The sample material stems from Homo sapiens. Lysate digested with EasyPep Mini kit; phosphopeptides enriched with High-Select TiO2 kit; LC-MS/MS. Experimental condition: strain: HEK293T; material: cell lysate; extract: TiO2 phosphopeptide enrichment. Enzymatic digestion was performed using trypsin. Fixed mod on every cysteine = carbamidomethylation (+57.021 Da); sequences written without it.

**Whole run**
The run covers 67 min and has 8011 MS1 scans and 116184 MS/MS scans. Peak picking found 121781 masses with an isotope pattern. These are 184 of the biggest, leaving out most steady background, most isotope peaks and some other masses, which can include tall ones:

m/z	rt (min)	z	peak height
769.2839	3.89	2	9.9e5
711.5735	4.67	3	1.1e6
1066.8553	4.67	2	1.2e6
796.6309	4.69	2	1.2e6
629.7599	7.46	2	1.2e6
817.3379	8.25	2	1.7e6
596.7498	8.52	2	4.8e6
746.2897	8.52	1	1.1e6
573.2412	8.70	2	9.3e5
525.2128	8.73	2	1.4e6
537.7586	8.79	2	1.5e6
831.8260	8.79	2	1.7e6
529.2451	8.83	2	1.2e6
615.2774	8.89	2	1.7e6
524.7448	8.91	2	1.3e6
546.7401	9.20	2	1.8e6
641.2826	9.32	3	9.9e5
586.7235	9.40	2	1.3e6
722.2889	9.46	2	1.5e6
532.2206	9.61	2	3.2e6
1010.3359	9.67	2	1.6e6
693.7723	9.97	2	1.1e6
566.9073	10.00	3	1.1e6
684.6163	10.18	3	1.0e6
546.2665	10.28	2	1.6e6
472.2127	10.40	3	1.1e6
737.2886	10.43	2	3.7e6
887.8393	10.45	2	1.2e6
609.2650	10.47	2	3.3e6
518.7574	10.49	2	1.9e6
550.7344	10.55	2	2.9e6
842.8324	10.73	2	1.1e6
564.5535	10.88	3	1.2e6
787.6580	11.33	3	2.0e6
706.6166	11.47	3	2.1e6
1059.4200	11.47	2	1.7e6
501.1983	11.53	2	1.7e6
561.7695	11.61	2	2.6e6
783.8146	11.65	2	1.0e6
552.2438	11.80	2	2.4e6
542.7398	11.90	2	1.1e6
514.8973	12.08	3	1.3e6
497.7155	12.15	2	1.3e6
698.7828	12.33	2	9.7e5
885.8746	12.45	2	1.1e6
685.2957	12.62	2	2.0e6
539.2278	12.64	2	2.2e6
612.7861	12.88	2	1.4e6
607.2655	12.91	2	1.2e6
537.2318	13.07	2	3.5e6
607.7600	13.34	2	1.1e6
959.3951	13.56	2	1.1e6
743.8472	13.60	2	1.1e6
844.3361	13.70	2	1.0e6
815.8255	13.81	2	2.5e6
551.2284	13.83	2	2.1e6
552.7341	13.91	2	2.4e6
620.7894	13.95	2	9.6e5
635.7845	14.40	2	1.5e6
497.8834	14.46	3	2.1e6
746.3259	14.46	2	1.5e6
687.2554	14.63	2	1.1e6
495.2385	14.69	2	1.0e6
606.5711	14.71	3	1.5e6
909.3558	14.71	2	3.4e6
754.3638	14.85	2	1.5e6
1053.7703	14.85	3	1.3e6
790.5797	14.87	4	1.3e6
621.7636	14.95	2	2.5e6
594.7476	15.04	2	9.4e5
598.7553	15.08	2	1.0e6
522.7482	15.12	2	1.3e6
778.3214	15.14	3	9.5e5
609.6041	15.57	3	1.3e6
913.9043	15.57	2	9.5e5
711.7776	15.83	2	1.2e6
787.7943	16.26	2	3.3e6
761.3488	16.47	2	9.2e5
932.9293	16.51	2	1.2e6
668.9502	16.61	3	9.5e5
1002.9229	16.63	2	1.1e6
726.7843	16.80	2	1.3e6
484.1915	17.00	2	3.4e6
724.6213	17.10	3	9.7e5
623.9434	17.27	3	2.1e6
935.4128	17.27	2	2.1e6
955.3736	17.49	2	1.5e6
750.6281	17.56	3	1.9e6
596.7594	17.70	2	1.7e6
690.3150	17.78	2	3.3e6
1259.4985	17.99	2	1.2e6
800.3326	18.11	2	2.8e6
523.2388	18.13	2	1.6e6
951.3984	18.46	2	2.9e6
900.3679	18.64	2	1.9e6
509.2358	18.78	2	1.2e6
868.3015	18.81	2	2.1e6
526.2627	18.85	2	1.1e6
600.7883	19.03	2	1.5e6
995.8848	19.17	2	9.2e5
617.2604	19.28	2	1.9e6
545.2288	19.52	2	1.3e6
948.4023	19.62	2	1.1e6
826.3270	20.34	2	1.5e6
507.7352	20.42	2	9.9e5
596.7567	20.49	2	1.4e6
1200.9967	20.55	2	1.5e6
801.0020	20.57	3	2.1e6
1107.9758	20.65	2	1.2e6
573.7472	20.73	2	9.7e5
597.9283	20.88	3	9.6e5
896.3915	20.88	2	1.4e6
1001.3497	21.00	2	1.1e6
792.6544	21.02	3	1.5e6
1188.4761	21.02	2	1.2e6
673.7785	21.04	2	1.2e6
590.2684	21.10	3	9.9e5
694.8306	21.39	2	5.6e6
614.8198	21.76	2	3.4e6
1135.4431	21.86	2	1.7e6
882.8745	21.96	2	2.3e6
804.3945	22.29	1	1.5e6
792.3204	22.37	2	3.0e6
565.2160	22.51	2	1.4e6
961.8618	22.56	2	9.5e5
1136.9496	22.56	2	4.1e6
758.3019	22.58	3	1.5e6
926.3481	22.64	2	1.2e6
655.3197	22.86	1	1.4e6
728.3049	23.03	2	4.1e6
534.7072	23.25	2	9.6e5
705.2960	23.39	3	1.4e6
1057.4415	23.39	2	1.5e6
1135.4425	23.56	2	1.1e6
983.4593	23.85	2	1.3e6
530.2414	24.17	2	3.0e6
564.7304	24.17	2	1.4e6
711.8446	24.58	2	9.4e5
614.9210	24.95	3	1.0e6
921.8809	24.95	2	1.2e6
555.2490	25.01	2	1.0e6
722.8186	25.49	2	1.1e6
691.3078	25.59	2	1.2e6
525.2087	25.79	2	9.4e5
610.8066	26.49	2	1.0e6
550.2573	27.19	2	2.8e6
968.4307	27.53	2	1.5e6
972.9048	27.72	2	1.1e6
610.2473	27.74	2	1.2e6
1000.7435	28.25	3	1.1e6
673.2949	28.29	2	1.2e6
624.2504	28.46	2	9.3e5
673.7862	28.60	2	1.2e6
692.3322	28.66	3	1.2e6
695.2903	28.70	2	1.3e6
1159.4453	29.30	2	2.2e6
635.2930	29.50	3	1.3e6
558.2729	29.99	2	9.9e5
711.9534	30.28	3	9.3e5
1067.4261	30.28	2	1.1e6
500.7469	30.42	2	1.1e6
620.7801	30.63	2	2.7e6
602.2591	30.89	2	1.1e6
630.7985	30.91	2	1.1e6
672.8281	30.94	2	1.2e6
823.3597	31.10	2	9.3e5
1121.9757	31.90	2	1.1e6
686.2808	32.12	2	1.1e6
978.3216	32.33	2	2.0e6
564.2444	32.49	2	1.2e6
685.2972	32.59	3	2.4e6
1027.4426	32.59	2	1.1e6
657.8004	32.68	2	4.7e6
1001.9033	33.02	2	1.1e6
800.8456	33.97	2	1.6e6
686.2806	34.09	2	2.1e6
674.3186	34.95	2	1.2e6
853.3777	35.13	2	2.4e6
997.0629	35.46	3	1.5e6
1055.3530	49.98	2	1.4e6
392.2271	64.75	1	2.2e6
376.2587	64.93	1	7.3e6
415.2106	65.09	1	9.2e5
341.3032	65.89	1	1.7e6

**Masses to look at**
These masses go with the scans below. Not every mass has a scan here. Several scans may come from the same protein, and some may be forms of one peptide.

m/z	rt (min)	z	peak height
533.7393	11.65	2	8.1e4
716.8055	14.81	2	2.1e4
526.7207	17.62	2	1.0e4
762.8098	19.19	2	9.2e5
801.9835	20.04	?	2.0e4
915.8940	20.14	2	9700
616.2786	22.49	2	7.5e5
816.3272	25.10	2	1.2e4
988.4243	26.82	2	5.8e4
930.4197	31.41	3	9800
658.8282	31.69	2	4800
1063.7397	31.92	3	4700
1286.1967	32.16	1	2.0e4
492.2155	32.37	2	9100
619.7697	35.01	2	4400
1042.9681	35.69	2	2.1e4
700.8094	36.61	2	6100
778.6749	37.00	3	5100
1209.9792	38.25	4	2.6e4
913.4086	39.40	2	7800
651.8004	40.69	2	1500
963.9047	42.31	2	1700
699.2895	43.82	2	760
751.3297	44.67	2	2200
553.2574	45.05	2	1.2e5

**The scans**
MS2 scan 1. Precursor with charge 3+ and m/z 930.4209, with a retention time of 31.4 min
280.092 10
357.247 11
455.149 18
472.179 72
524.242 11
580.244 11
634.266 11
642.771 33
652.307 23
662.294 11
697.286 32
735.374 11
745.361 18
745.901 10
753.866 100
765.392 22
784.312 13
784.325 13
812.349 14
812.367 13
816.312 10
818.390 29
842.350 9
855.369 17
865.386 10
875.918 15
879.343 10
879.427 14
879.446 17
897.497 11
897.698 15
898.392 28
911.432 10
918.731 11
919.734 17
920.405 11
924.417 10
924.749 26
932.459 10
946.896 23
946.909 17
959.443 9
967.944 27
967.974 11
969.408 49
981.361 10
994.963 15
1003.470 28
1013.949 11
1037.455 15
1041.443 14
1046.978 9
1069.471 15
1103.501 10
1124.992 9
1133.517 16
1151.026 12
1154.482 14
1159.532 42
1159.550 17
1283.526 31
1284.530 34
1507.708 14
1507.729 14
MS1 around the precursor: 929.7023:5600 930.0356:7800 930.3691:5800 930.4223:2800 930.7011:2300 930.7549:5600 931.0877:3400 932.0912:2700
Sequence: NNDQPQSANANEPQDSTVNLQS(ph)PLK (prob. 99%)
Protein: Zinc finger E-box-binding homeobox 1 (ZEB1, P37275)
Assigned peaks:
y_13++ 753.866
b_4 472.179
b_9 969.408
y_21++ 1159.532
b_12 isotope 1284.530
b_6 697.286
b_12 1283.526
y_14++ 818.390
y_18++ 1003.470
y_17++ 967.944
p-NH3+++ 924.749
y_5 652.307
y_6 765.392
b_4-NH3 455.149
y_13-NH3++ 745.361
b_8 855.369
y_18-NH3++ 994.963
y_7 879.427
b_11 1154.482
b_7 784.325
y_21-NH3++ 1151.026
y_4 524.242
y_3 357.247
p-H2O+++ 924.417
y_17-NH3++ 959.443
y_19++ 1046.978

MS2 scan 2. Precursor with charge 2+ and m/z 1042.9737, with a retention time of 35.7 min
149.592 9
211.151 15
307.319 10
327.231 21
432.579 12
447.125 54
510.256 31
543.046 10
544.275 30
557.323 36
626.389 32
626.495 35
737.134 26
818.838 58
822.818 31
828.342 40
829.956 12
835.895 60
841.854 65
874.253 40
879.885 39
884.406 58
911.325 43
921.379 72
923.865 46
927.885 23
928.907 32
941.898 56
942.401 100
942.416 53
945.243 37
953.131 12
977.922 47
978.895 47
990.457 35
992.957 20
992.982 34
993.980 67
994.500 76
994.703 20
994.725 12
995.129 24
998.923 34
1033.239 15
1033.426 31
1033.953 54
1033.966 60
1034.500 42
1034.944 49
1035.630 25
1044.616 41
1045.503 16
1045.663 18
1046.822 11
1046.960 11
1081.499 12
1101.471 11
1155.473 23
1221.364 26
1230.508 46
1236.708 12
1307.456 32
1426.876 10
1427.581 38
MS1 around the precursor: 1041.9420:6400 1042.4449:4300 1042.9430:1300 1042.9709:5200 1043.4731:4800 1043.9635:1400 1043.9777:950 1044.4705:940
Sequence: unknown

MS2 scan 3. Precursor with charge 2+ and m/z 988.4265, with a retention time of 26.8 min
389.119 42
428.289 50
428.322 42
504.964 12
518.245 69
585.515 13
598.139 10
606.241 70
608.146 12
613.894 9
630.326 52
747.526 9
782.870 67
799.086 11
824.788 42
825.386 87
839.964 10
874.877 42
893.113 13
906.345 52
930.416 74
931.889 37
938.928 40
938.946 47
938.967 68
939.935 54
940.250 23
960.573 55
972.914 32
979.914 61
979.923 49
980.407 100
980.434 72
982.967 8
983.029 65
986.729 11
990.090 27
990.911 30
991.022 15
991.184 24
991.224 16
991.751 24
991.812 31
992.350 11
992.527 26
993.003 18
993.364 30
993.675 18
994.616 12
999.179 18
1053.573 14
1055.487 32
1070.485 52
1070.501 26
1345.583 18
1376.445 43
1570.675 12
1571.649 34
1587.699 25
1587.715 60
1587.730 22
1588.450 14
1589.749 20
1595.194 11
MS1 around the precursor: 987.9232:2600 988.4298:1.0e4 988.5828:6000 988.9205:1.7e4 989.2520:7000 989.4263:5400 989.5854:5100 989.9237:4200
Sequence: NNCPFSADENY(ph)RPLAK (prob. 60%)
Protein: Pericentriolar material 1 protein (PCM1, Q15154), if the peptide is right
Assigned peaks:
p-NH3++ isotope 980.407
p-NH3++ 979.914
y_13 1587.715
b_8 906.345
y_4 428.289
b_3 389.119
y_8 1070.501
y_13-NH3 1570.675

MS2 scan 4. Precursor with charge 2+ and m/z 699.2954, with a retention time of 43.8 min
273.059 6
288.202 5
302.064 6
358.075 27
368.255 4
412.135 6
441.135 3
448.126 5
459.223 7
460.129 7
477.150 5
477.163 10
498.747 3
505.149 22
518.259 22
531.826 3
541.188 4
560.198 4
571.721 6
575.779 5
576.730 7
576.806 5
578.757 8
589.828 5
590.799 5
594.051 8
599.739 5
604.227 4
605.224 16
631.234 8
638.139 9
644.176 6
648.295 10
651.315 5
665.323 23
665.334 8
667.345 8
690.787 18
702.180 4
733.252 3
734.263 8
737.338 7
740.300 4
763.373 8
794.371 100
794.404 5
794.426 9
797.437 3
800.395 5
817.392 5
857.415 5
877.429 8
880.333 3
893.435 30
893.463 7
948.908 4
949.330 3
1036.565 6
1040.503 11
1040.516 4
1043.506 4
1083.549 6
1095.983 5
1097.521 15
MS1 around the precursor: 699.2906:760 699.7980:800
Sequence: GY(ph)GFVEFDDLR (prob. 99%)
Protein: Serine/arginine-rich splicing factor 4 (SRSF4, Q08170)
Assigned peaks:
y_6 794.371
y_7 893.435
b_3 358.075
y_5 665.323
y_4 518.259
b_4 505.149
p-NH3++ 690.787
y_9 1097.521
y_8 1040.503
y_5-NH3 648.295
a_2 273.059
a_4 477.150
internal-Y(ph)GF 448.126
y_2 288.202
b_5 604.227
b_6 733.252
b_7 880.333

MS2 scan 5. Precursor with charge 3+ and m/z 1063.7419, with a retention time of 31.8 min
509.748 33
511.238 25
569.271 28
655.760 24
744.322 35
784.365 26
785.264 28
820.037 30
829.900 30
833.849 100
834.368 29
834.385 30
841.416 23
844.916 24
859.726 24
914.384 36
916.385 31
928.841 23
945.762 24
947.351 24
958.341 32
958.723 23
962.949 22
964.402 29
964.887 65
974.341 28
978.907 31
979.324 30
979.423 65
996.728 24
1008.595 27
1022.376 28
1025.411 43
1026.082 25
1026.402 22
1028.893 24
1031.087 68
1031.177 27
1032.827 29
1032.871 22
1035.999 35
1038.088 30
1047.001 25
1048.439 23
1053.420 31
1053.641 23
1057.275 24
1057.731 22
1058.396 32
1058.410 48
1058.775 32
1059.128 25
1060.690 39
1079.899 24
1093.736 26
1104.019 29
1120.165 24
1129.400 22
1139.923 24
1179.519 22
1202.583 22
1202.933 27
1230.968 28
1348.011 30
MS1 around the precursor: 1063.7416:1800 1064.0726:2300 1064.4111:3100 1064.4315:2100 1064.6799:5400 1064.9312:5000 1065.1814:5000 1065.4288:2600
Sequence: S(ph)IDTESQGSSHFS(ph)PPDDIGSAESNCNYK (prob. 15%); alternatively SIDTES(ph)QGSSHFS(ph)PPDDIGSAESNCNYK (prob. 10%); alternatively S(ph)IDTES(ph)QGSSHFSPPDDIGSAESNCNYK (prob. 5%)
Protein: Microfibril-associated glycoprotein 3 (MFAP3, P55082), if the peptide is right
Assigned peaks, taking the likeliest candidate:
y_15++ 833.849
p-H3PO4+++ 1031.087
y_7 914.384
b_17++ 974.341
b_18-NH3++ 1022.376
b_22++ 1202.933
b_21-H2O++ 1129.400
p-H2O+++ 1057.731

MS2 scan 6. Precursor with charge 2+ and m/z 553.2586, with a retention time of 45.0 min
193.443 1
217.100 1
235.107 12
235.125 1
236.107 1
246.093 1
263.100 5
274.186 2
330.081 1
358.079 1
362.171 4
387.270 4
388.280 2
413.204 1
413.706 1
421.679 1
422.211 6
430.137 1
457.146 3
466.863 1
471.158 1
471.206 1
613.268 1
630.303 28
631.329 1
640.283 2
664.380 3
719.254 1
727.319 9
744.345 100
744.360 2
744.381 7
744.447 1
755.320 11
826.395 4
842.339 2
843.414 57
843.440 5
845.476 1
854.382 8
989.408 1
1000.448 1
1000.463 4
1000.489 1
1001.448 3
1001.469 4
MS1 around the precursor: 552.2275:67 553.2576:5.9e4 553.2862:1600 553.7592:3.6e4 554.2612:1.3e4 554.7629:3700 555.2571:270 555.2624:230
Sequence: DFVNY(ph)LVR (prob. 99%)
Protein: ATP-dependent RNA helicase A (DHX9, Q08211)
Assigned peaks:
y_5 744.345
y_6 843.414
y_4 630.303
a_2 235.107
y_5-NH3 727.319
y_6++ 422.211
b_2 263.100
b_3 362.171
y_3 387.270
y_6-NH3 826.395
internal-VNY(ph) 457.146
y_2 274.186
internal-NY(ph) 358.079
y_4-NH3 613.268
b_5 719.254

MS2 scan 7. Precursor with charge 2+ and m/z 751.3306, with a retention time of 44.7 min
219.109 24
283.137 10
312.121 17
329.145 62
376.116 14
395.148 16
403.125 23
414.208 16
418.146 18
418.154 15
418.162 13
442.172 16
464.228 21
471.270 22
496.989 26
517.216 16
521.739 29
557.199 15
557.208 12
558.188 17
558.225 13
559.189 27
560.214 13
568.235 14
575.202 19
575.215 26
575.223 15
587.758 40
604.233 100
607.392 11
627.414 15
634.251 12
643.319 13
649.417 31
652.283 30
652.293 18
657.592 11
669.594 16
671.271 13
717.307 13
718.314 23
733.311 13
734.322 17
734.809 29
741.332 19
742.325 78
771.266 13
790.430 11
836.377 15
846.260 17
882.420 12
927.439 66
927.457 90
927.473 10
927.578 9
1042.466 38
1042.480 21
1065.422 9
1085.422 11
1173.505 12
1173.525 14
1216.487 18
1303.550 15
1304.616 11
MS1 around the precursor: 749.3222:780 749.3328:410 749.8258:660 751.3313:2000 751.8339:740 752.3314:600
Sequence: QAEMDPILWY(ph)R (prob. 99%)
Protein: Zinc finger protein 609 (ZNF609, O15014)
Assigned peaks:
y_3 604.233
y_6 927.457
p-H2O++ 742.325
b_3 329.145
y_7++ 521.739
b_5 575.215
y_7 1042.480
y_6++ 464.228
y_2 418.146
b_5-NH3 558.188
b_3-NH3 312.121
b_4-H2O 442.172
b_5-H2O 557.199
y_8 1173.525
internal-EMD 376.116
y_4 717.307

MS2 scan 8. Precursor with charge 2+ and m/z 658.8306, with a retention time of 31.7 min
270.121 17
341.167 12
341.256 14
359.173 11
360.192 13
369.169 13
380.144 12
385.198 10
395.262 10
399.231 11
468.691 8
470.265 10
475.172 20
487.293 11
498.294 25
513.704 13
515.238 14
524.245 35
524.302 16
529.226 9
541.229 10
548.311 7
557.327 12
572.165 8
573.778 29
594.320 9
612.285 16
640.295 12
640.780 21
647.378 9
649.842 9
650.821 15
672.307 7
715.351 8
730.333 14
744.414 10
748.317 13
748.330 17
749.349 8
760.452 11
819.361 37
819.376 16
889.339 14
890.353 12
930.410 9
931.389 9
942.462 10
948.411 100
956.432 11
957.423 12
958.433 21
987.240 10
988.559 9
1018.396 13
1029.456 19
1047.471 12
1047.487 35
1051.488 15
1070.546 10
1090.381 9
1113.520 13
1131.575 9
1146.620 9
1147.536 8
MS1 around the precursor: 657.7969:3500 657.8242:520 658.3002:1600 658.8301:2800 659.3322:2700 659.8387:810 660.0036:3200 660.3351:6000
Sequence: LGVVEAY(ph)SGLTK (prob. 98%)
Protein: ATP-dependent RNA helicase A (DHX9, Q08211)
Assigned peaks:
y_8 948.411
y_7 819.361
y_9++ 524.245
y_10++ 573.778
b_5 498.294
y_6 748.330
b_10-H2O 1051.488
y_9-H2O++ 515.238
y_9 1047.471
y_5-H2O 487.293
y_8-H2O 930.410
y_8-NH3 931.389

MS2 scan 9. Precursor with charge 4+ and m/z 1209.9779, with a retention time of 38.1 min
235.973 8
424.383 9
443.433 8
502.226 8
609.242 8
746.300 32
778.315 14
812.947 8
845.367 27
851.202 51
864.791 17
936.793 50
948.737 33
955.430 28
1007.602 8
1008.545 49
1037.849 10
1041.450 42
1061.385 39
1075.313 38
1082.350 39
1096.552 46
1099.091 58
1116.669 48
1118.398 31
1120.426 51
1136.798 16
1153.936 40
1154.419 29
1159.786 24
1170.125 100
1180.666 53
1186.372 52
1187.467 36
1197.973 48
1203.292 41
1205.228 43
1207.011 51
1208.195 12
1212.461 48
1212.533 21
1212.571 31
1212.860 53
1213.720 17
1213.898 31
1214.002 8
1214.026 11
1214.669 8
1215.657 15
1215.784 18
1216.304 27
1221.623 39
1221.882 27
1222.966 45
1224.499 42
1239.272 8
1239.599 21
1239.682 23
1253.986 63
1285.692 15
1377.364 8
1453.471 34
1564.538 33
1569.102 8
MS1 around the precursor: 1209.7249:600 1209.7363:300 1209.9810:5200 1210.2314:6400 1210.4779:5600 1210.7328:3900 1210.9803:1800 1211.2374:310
Sequence: unassigned

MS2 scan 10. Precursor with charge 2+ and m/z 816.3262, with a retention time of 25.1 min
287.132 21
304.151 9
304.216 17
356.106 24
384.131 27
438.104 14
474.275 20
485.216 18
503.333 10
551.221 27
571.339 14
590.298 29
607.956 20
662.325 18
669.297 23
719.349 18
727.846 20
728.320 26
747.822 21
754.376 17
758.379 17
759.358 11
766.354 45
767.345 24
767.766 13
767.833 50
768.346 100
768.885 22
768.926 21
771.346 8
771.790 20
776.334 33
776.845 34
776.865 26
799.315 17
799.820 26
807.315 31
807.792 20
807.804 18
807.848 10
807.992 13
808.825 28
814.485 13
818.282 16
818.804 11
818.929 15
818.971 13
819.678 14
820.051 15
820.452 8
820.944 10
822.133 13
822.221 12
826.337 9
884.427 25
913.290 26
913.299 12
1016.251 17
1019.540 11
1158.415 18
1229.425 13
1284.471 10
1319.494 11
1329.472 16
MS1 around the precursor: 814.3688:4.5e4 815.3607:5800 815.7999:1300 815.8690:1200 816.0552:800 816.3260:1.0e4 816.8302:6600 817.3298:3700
Sequence: GRVY(ph)NY(ph)MNAVER (prob. 90%)
Protein: Cytospin-A (SPECC1L, Q69YQ0)
Assigned peaks:
p-H2O++ 807.315
p-H3PO4++ 767.345
y_2-NH3 287.132
y_4 474.275
y_6 719.349
p-NH3++ 807.804
b_9 1229.425
b_6 913.299

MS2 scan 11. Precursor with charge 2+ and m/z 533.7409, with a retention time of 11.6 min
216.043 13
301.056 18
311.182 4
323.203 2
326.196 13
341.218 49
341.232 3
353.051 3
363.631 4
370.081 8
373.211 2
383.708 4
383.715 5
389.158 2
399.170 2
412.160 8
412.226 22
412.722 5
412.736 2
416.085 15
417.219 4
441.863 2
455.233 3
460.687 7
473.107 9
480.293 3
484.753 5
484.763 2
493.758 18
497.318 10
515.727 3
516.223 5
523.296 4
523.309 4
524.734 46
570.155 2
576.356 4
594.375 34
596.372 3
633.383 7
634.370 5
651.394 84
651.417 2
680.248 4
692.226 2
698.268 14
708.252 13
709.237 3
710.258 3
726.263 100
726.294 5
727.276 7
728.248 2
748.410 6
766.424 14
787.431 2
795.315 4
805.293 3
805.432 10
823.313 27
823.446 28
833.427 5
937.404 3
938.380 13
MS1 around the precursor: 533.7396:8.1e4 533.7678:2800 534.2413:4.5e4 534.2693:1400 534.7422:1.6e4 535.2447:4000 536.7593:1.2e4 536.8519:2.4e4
Sequence: Y(ph)GDGPRPPK (prob. 99%)
Protein: ATP-dependent RNA helicase A (DHX9, Q08211)
Assigned peaks:
b_6 726.263
y_6 651.394
y_3 341.218
p-H2O++ 524.734
y_5 594.375
y_8 823.446
b_7 823.313
y_8++ 412.226
b_2 301.056
b_3 416.085
a_6 698.268
y_7 766.424
b_6-H2O 708.252
y_6++ 326.196
a_1 216.043
y_8-H2O 805.432
y_4 497.318
b_4 473.107
b_7++ 412.160
b_8++ 460.687
y_7-H2O 748.410
y_7++ 383.715
p-H3PO4++ 484.753
y_6-NH3 634.370
internal-GPR 311.182
b_6++ 363.631
a_7 795.315
y_4-NH3 480.293
b_6-NH3 709.237
b_7-H2O 805.293
b_5 570.155

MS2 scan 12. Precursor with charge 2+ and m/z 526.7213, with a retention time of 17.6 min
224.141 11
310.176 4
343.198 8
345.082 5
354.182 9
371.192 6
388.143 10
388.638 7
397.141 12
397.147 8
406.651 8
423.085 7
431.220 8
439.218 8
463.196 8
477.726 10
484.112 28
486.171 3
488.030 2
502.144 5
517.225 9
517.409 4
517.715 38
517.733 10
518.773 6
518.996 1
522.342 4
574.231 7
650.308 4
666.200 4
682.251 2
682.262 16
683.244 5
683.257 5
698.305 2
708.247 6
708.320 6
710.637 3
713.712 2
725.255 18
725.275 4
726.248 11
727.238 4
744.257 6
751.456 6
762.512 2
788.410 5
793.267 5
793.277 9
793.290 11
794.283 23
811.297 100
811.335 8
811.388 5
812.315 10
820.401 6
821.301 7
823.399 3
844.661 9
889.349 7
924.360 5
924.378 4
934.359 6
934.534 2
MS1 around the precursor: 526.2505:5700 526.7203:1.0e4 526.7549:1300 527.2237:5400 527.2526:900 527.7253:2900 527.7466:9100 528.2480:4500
Sequence: QIEY(ph)EYK (prob. 99%)
Protein: Lamin-B1 (LMNB1, P20700)
Assigned peaks:
y_5 811.297
p-H2O++ 517.715
b_5-H2O 725.255
b_5-NH3 726.248
b_2-H2O 224.141
p-H3PO4++ 477.726
y_5-H2O 793.277
y_5-H2O++ 397.147
a_3 343.198
y_3 439.218
b_3 371.192
y_6 924.378
y_2 310.176
y_4 682.251

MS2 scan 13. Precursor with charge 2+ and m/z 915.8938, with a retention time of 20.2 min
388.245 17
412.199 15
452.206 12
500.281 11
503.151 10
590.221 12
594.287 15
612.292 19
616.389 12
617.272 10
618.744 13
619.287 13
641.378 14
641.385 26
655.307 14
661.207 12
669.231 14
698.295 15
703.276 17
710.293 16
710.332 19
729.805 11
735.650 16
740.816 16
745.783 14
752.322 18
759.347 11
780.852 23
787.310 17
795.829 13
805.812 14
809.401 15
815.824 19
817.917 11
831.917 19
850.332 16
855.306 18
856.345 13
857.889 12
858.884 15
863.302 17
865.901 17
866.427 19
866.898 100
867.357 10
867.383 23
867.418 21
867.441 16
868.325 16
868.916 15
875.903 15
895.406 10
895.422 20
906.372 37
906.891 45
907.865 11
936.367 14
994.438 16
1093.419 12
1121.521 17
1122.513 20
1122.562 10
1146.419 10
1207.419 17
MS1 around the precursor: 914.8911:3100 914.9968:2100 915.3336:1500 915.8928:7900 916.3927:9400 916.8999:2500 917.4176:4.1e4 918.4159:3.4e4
Sequence: VTNDIS(ph)PESS(ph)PGVGRR (prob. 65%); alternatively VTNDIS(ph)PES(ph)SPGVGRR (prob. 10%); alternatively VT(ph)NDISPESS(ph)PGVGRR (prob. 5%)
Protein: Pericentriolar material 1 protein (PCM1, Q15154)
Assigned peaks, taking the likeliest candidate:
p-H3PO4++ 866.898
p-H2O++ 906.891
y_6 641.385
y_8 895.422
y_14++ 815.824
b_6-H3PO4 612.292
y_10 1121.521
y_3 388.245
b_8 936.367

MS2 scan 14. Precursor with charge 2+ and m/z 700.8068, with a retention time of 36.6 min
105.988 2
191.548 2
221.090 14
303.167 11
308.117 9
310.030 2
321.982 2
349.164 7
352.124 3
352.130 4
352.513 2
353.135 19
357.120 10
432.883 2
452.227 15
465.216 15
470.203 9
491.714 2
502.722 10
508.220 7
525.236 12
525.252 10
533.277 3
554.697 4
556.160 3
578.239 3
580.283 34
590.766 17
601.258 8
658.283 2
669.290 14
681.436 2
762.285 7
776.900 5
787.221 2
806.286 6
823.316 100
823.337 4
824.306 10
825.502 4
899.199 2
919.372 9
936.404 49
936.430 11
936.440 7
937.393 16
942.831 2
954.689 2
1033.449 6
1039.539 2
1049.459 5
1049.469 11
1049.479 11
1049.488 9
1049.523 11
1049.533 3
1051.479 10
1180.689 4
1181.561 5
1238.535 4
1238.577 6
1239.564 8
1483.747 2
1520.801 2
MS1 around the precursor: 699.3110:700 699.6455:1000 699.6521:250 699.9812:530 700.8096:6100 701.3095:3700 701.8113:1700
Sequence: YGMLLY(ph)QNYR (prob. 99%)
Protein: Growth factor receptor-bound protein 10 (GRB10, Q13322)
Assigned peaks:
y_5 823.316
y_6 936.404
y_4 580.283
y_8++ 590.766
b_4 465.216
y_3 452.227
b_2 221.090
y_7 1049.479
y_7++ 525.252
internal-LY(ph) 357.120
internal-LLY(ph) 470.203
y_6-NH3 919.372
y_5-NH3 806.286
b_3 352.130

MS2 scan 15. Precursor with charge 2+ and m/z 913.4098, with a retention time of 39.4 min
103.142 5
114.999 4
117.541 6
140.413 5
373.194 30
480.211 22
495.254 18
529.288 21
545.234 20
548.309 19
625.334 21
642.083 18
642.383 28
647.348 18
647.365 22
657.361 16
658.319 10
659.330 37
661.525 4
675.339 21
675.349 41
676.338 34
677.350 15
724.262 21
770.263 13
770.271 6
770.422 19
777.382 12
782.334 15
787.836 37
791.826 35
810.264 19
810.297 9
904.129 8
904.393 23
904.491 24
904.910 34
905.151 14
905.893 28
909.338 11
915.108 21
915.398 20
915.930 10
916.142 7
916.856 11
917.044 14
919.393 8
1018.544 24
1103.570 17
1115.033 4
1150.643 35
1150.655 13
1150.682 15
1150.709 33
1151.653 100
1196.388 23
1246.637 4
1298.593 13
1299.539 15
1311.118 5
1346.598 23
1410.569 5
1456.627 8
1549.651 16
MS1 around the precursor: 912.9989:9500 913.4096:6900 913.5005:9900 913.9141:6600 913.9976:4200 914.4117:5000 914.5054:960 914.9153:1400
Sequence: KNEGVIEFVSY(ph)SDMK (prob. 90%)
Protein: Serine/arginine-rich splicing factor 4 (SRSF4, Q08170)
Assigned peaks:
b_11 1346.598
p-H2O++ 904.393
y_4 480.211
y_6 810.264
b_10 1103.570
y_7 909.338

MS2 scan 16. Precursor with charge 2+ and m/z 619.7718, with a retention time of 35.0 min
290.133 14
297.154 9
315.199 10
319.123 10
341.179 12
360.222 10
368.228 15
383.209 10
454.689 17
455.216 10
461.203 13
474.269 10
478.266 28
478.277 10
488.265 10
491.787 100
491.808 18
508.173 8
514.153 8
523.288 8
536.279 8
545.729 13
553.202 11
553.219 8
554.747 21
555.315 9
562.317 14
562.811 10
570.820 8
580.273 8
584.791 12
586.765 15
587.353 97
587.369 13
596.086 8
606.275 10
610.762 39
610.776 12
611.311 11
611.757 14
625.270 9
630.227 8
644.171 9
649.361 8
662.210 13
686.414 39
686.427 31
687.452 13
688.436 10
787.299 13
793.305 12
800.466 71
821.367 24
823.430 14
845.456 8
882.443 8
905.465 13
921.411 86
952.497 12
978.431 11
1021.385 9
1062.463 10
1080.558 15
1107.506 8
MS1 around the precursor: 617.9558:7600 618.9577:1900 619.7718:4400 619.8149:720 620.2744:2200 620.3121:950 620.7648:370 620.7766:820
Sequence: MWTY(ph)VYPAK (prob. 55%); alternatively MWT(ph)YVYPAK (prob. 45%)
Protein: Zinc finger protein 609 (ZNF609, O15014)
Assigned peaks, taking the likeliest candidate:
y_7 921.411
p-H2O++ 610.762
y_4 478.266
a_2 290.133
y_8-NH3++ 545.729
b_4 662.210
y_7++ 461.203
y_3 315.199
b_7 1021.385
y_8 1107.506

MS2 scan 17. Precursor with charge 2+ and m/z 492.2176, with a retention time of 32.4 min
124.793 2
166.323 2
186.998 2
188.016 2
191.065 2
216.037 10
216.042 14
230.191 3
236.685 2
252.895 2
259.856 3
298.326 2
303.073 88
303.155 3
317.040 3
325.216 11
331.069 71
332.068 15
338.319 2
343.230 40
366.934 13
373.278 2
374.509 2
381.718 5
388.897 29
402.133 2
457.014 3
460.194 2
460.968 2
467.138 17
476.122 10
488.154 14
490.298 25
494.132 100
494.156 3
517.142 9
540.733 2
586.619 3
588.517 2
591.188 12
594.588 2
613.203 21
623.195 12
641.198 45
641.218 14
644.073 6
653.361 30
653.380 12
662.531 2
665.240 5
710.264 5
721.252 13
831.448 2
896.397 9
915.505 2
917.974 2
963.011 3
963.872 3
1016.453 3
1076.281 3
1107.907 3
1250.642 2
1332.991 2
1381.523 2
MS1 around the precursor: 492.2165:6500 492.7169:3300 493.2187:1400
Sequence: SY(ph)YFPVK (prob. 98%)
Protein: Splicing factor 3B subunit 3 (SF3B3, Q15393)
Assigned peaks:
b_3 494.132
a_2 303.073
b_2 331.069
b_4 641.198
y_3 343.230
y_5 653.361
y_4 490.298
a_4 613.203
Imm-Y(ph) 216.042
b_4-H2O 623.195
b_3-H2O 476.122
y_6 896.397

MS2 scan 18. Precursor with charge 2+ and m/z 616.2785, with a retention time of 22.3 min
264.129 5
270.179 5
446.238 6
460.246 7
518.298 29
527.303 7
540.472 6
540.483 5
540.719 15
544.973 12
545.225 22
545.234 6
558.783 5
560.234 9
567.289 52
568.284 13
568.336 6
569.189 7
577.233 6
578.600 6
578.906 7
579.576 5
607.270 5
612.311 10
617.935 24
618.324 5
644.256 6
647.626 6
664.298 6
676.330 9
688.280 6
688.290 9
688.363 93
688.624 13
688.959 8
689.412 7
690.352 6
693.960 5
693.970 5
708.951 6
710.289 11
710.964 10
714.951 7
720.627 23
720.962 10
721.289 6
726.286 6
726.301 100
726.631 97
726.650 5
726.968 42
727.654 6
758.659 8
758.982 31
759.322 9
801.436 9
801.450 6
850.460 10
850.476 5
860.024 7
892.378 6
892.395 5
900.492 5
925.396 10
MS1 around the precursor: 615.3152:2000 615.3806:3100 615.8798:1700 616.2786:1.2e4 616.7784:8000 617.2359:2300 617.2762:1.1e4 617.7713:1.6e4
Sequence: LKLS(ph)PS(ph)PSSR (prob. 80%); alternatively LKLS(ph)PSPS(ph)SR (prob. 5%)
Protein: Lamin-B1 (LMNB1, P20700) (or a close relative)
Assigned peaks, taking the likeliest candidate:
p-H3PO4++ 567.289
y_6 710.289
y_6-H3PO4 612.311
y_4 446.238
p-H2O++ 607.270
y_8-H3PO4 892.395

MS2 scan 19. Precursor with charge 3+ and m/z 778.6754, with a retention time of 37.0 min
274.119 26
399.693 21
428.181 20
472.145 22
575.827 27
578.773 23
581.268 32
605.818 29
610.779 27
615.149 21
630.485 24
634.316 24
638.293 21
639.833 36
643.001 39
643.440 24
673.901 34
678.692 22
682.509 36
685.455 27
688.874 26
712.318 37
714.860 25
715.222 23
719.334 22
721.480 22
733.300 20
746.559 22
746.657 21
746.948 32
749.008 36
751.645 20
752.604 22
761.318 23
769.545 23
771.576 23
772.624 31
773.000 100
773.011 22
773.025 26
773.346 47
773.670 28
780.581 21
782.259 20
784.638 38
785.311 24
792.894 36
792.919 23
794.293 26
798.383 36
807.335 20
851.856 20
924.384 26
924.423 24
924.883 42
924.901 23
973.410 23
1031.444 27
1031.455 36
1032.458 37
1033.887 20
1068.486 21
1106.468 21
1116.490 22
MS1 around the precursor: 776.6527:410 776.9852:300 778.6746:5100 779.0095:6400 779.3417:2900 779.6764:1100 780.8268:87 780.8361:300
Sequence: NSATLFSASDY(ph)EVAPPEYHR (prob. 85%)
Protein: Mortality factor 4-like protein 1 (MORF4L1, Q9UBU8)
Assigned peaks:
p-NH3+++ 773.000
y_15++ isotope 924.883
y_6 798.383
y_17++ 1031.455
y_15++ 924.384
b_6 634.316
y_6++ 399.693
y_13++ 807.335

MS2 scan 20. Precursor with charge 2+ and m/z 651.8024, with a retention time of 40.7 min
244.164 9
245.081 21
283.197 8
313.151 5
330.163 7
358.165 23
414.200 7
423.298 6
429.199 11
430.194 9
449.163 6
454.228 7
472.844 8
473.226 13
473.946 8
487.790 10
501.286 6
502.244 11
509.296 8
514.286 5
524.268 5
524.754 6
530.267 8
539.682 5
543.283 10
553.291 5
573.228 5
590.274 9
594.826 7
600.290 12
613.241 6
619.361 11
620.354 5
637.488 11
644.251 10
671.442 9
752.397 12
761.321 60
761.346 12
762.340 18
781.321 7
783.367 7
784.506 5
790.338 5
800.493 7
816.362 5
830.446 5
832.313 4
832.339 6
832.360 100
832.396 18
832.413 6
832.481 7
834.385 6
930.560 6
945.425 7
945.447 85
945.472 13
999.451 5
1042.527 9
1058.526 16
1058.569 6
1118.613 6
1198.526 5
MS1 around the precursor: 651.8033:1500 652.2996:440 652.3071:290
Sequence: DELIAY(ph)ELTR (prob. 90%)
Protein: Ubiquitin carboxyl-terminal hydrolase 13 (USP13, Q92995)
Assigned peaks:
y_6 832.360
y_7 945.447
y_5 761.321
b_3 358.165
b_2 245.081
y_8 1058.526
y_7++ 473.226
a_3 330.163
b_5-H2O 524.268

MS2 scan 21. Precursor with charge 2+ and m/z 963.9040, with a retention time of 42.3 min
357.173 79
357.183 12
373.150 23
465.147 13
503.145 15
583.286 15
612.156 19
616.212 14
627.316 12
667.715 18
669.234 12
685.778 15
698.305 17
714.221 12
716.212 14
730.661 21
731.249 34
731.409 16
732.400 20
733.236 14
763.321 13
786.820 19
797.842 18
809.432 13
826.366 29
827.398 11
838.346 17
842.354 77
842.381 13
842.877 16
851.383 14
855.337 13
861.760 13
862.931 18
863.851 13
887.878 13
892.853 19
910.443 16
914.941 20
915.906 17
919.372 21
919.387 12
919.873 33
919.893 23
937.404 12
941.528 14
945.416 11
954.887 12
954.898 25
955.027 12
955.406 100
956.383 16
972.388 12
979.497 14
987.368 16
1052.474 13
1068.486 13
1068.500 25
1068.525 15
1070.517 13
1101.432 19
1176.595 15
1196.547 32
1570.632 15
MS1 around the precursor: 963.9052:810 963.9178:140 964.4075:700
Sequence: NELMY(ph)QLEQDHDLQA (prob. 99%)
Protein: ATP-dependent RNA helicase A (DHX9, Q08211)
Assigned peaks:
y_8 955.406
b_3 357.173
y_13++ 842.354
b_5 731.249
b_14++ isotope 919.873
y_10 1196.547
y_7 826.366
y_9 1068.500
p-H2O++ 954.898
b_14++ 919.372
b_8 1101.432
y_6 698.305
y_5 583.286
y_12 1570.632
b_13++ 855.337
y_8-H2O 937.404
b_7 972.388
b_5-NH3 714.221

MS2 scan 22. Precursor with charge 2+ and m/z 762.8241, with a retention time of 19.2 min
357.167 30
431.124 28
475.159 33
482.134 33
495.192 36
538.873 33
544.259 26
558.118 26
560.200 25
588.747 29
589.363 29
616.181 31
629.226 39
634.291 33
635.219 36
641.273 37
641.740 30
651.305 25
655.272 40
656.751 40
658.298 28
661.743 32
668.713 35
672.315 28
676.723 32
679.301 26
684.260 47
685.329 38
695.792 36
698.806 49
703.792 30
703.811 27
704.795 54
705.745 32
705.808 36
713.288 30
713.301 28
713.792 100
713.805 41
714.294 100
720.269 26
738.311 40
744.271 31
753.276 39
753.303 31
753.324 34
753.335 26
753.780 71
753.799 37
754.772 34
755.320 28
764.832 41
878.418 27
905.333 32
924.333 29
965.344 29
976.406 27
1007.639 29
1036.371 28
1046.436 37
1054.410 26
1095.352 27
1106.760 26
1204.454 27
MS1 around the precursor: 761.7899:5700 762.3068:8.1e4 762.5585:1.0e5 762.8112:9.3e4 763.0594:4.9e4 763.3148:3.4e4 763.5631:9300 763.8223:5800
Sequence: GADS(ph)AYYQVGQTGK (prob. 65%); alternatively GADSAYY(ph)QVGQTGK (prob. 20%); alternatively GADSAY(ph)YQVGQTGK (prob. 5%)
Protein: 1-phosphatidylinositol 3-phosphate 5-kinase (PIKFYVE, Q9Y2I7)
Assigned peaks, taking the likeliest candidate:
y_12++ 698.806
y_13-H3PO4++ 685.329
y_11++ 641.273
b_5 482.134

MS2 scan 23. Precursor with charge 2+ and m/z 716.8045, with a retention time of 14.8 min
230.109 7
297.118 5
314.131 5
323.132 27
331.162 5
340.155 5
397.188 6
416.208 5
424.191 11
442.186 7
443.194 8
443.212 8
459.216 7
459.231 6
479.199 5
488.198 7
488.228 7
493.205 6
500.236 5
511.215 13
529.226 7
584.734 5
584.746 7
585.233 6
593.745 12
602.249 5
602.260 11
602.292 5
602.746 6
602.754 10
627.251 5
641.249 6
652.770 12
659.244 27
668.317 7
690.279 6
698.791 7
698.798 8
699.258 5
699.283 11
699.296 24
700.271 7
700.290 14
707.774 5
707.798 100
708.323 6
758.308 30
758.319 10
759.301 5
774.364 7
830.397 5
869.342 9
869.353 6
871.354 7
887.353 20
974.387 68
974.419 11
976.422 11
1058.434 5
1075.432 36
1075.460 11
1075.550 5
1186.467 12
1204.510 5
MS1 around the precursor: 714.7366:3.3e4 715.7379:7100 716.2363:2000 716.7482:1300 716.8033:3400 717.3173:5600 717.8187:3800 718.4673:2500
Sequence: QTQTSEVY(ph)DGPK (prob. 99%)
Protein: Pericentriolar material 1 protein (PCM1, Q15154)
Assigned peaks:
p-H2O++ 707.798
y_8 974.387
y_9 1075.432
y_6 758.308
y_5 659.244
y_7 887.353
y_11++ 652.770
y_10-NH3 1186.467
y_10-NH3++ 593.745
y_7-H2O 869.342
b_4-NH3 442.186
b_5-NH3 529.226
b_7 774.364
b_4 459.216
y_10++ isotope 602.746
internal-TQT 331.162
y_4 416.208
y_10++ 602.249
b_3-H2O 340.155

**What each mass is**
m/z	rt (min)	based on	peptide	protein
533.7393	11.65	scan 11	Y(ph)GDGPRPPK	DHX9
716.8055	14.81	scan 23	QTQTSEVY(ph)DGPK	PCM1
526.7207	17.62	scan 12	QIEY(ph)EYK	LMNB1
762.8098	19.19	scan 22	GADS(ph)AYYQVGQTGK (site uncertain)	PIKFYVE
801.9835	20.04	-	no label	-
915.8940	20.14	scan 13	VTNDIS(ph)PESS(ph)PGVGRR (site uncertain)	PCM1
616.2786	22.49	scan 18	LKLS(ph)PS(ph)PSSR (site uncertain)	LMNB1 (or a close relative)
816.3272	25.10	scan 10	GRVY(ph)NY(ph)MNAVER	SPECC1L
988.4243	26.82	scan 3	NNCPFSADENY(ph)RPLAK (uncertain)	PCM1, if the peptide is right
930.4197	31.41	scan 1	NNDQPQSANANEPQDSTVNLQS(ph)PLK	ZEB1
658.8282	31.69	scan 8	LGVVEAY(ph)SGLTK	DHX9
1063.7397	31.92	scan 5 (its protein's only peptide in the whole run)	S(ph)IDTESQGSSHFS(ph)PPDDIGSAESNCNYK (only a guess)	MFAP3, if the peptide is right (rests on one peptide)
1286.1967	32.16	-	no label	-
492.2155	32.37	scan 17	SY(ph)YFPVK	SF3B3
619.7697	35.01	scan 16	MWTY(ph)VYPAK (site uncertain)	ZNF609
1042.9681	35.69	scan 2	no label	-
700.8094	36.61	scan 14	YGMLLY(ph)QNYR	GRB10
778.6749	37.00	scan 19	NSATLFSASDY(ph)EVAPPEYHR	MORF4L1
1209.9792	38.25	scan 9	no label	-
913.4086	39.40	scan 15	KNEGVIEFVSY(ph)SDMK	SRSF4
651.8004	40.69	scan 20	DELIAY(ph)ELTR	USP13
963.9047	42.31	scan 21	NELMY(ph)QLEQDHDLQA	DHX9
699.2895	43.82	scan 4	GY(ph)GFVEFDDLR	SRSF4
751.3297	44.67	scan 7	QAEMDPILWY(ph)R	ZNF609
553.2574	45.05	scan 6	DFVNY(ph)LVR	DHX9

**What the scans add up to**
- Scans 4 and 15: 2 peptides of Serine/arginine-rich splicing factor 4 (SRSF4, Q08170). These scans cover residues 36-46 and 140-154 of its 494 residues.
- Scans 6, 8, 11 and 21: 4 peptides of ATP-dependent RNA helicase A (DHX9, Q08211). These scans cover residues 64-71, 253-264, 366-380 and 1155-1163 of its 1270 residues.
- Scans 7 and 16: 2 peptides of Zinc finger protein 609 (ZNF609, O15014). These scans cover residues 1123-1133 and 1140-1148 of its 1411 residues.
- Scans 12 and 18: 2 peptides of Lamin-B1 (LMNB1, P20700). These scans cover residues 235-241 and 388-397 of its 586 residues. 1 of the peptides could also come from a close relative.
- Scans 13 and 23: 2 peptides of Pericentriolar material 1 protein (PCM1, Q15154). These scans cover residues 60-75 and 1750-1761 of its 2024 residues. Scan 3 may belong here too.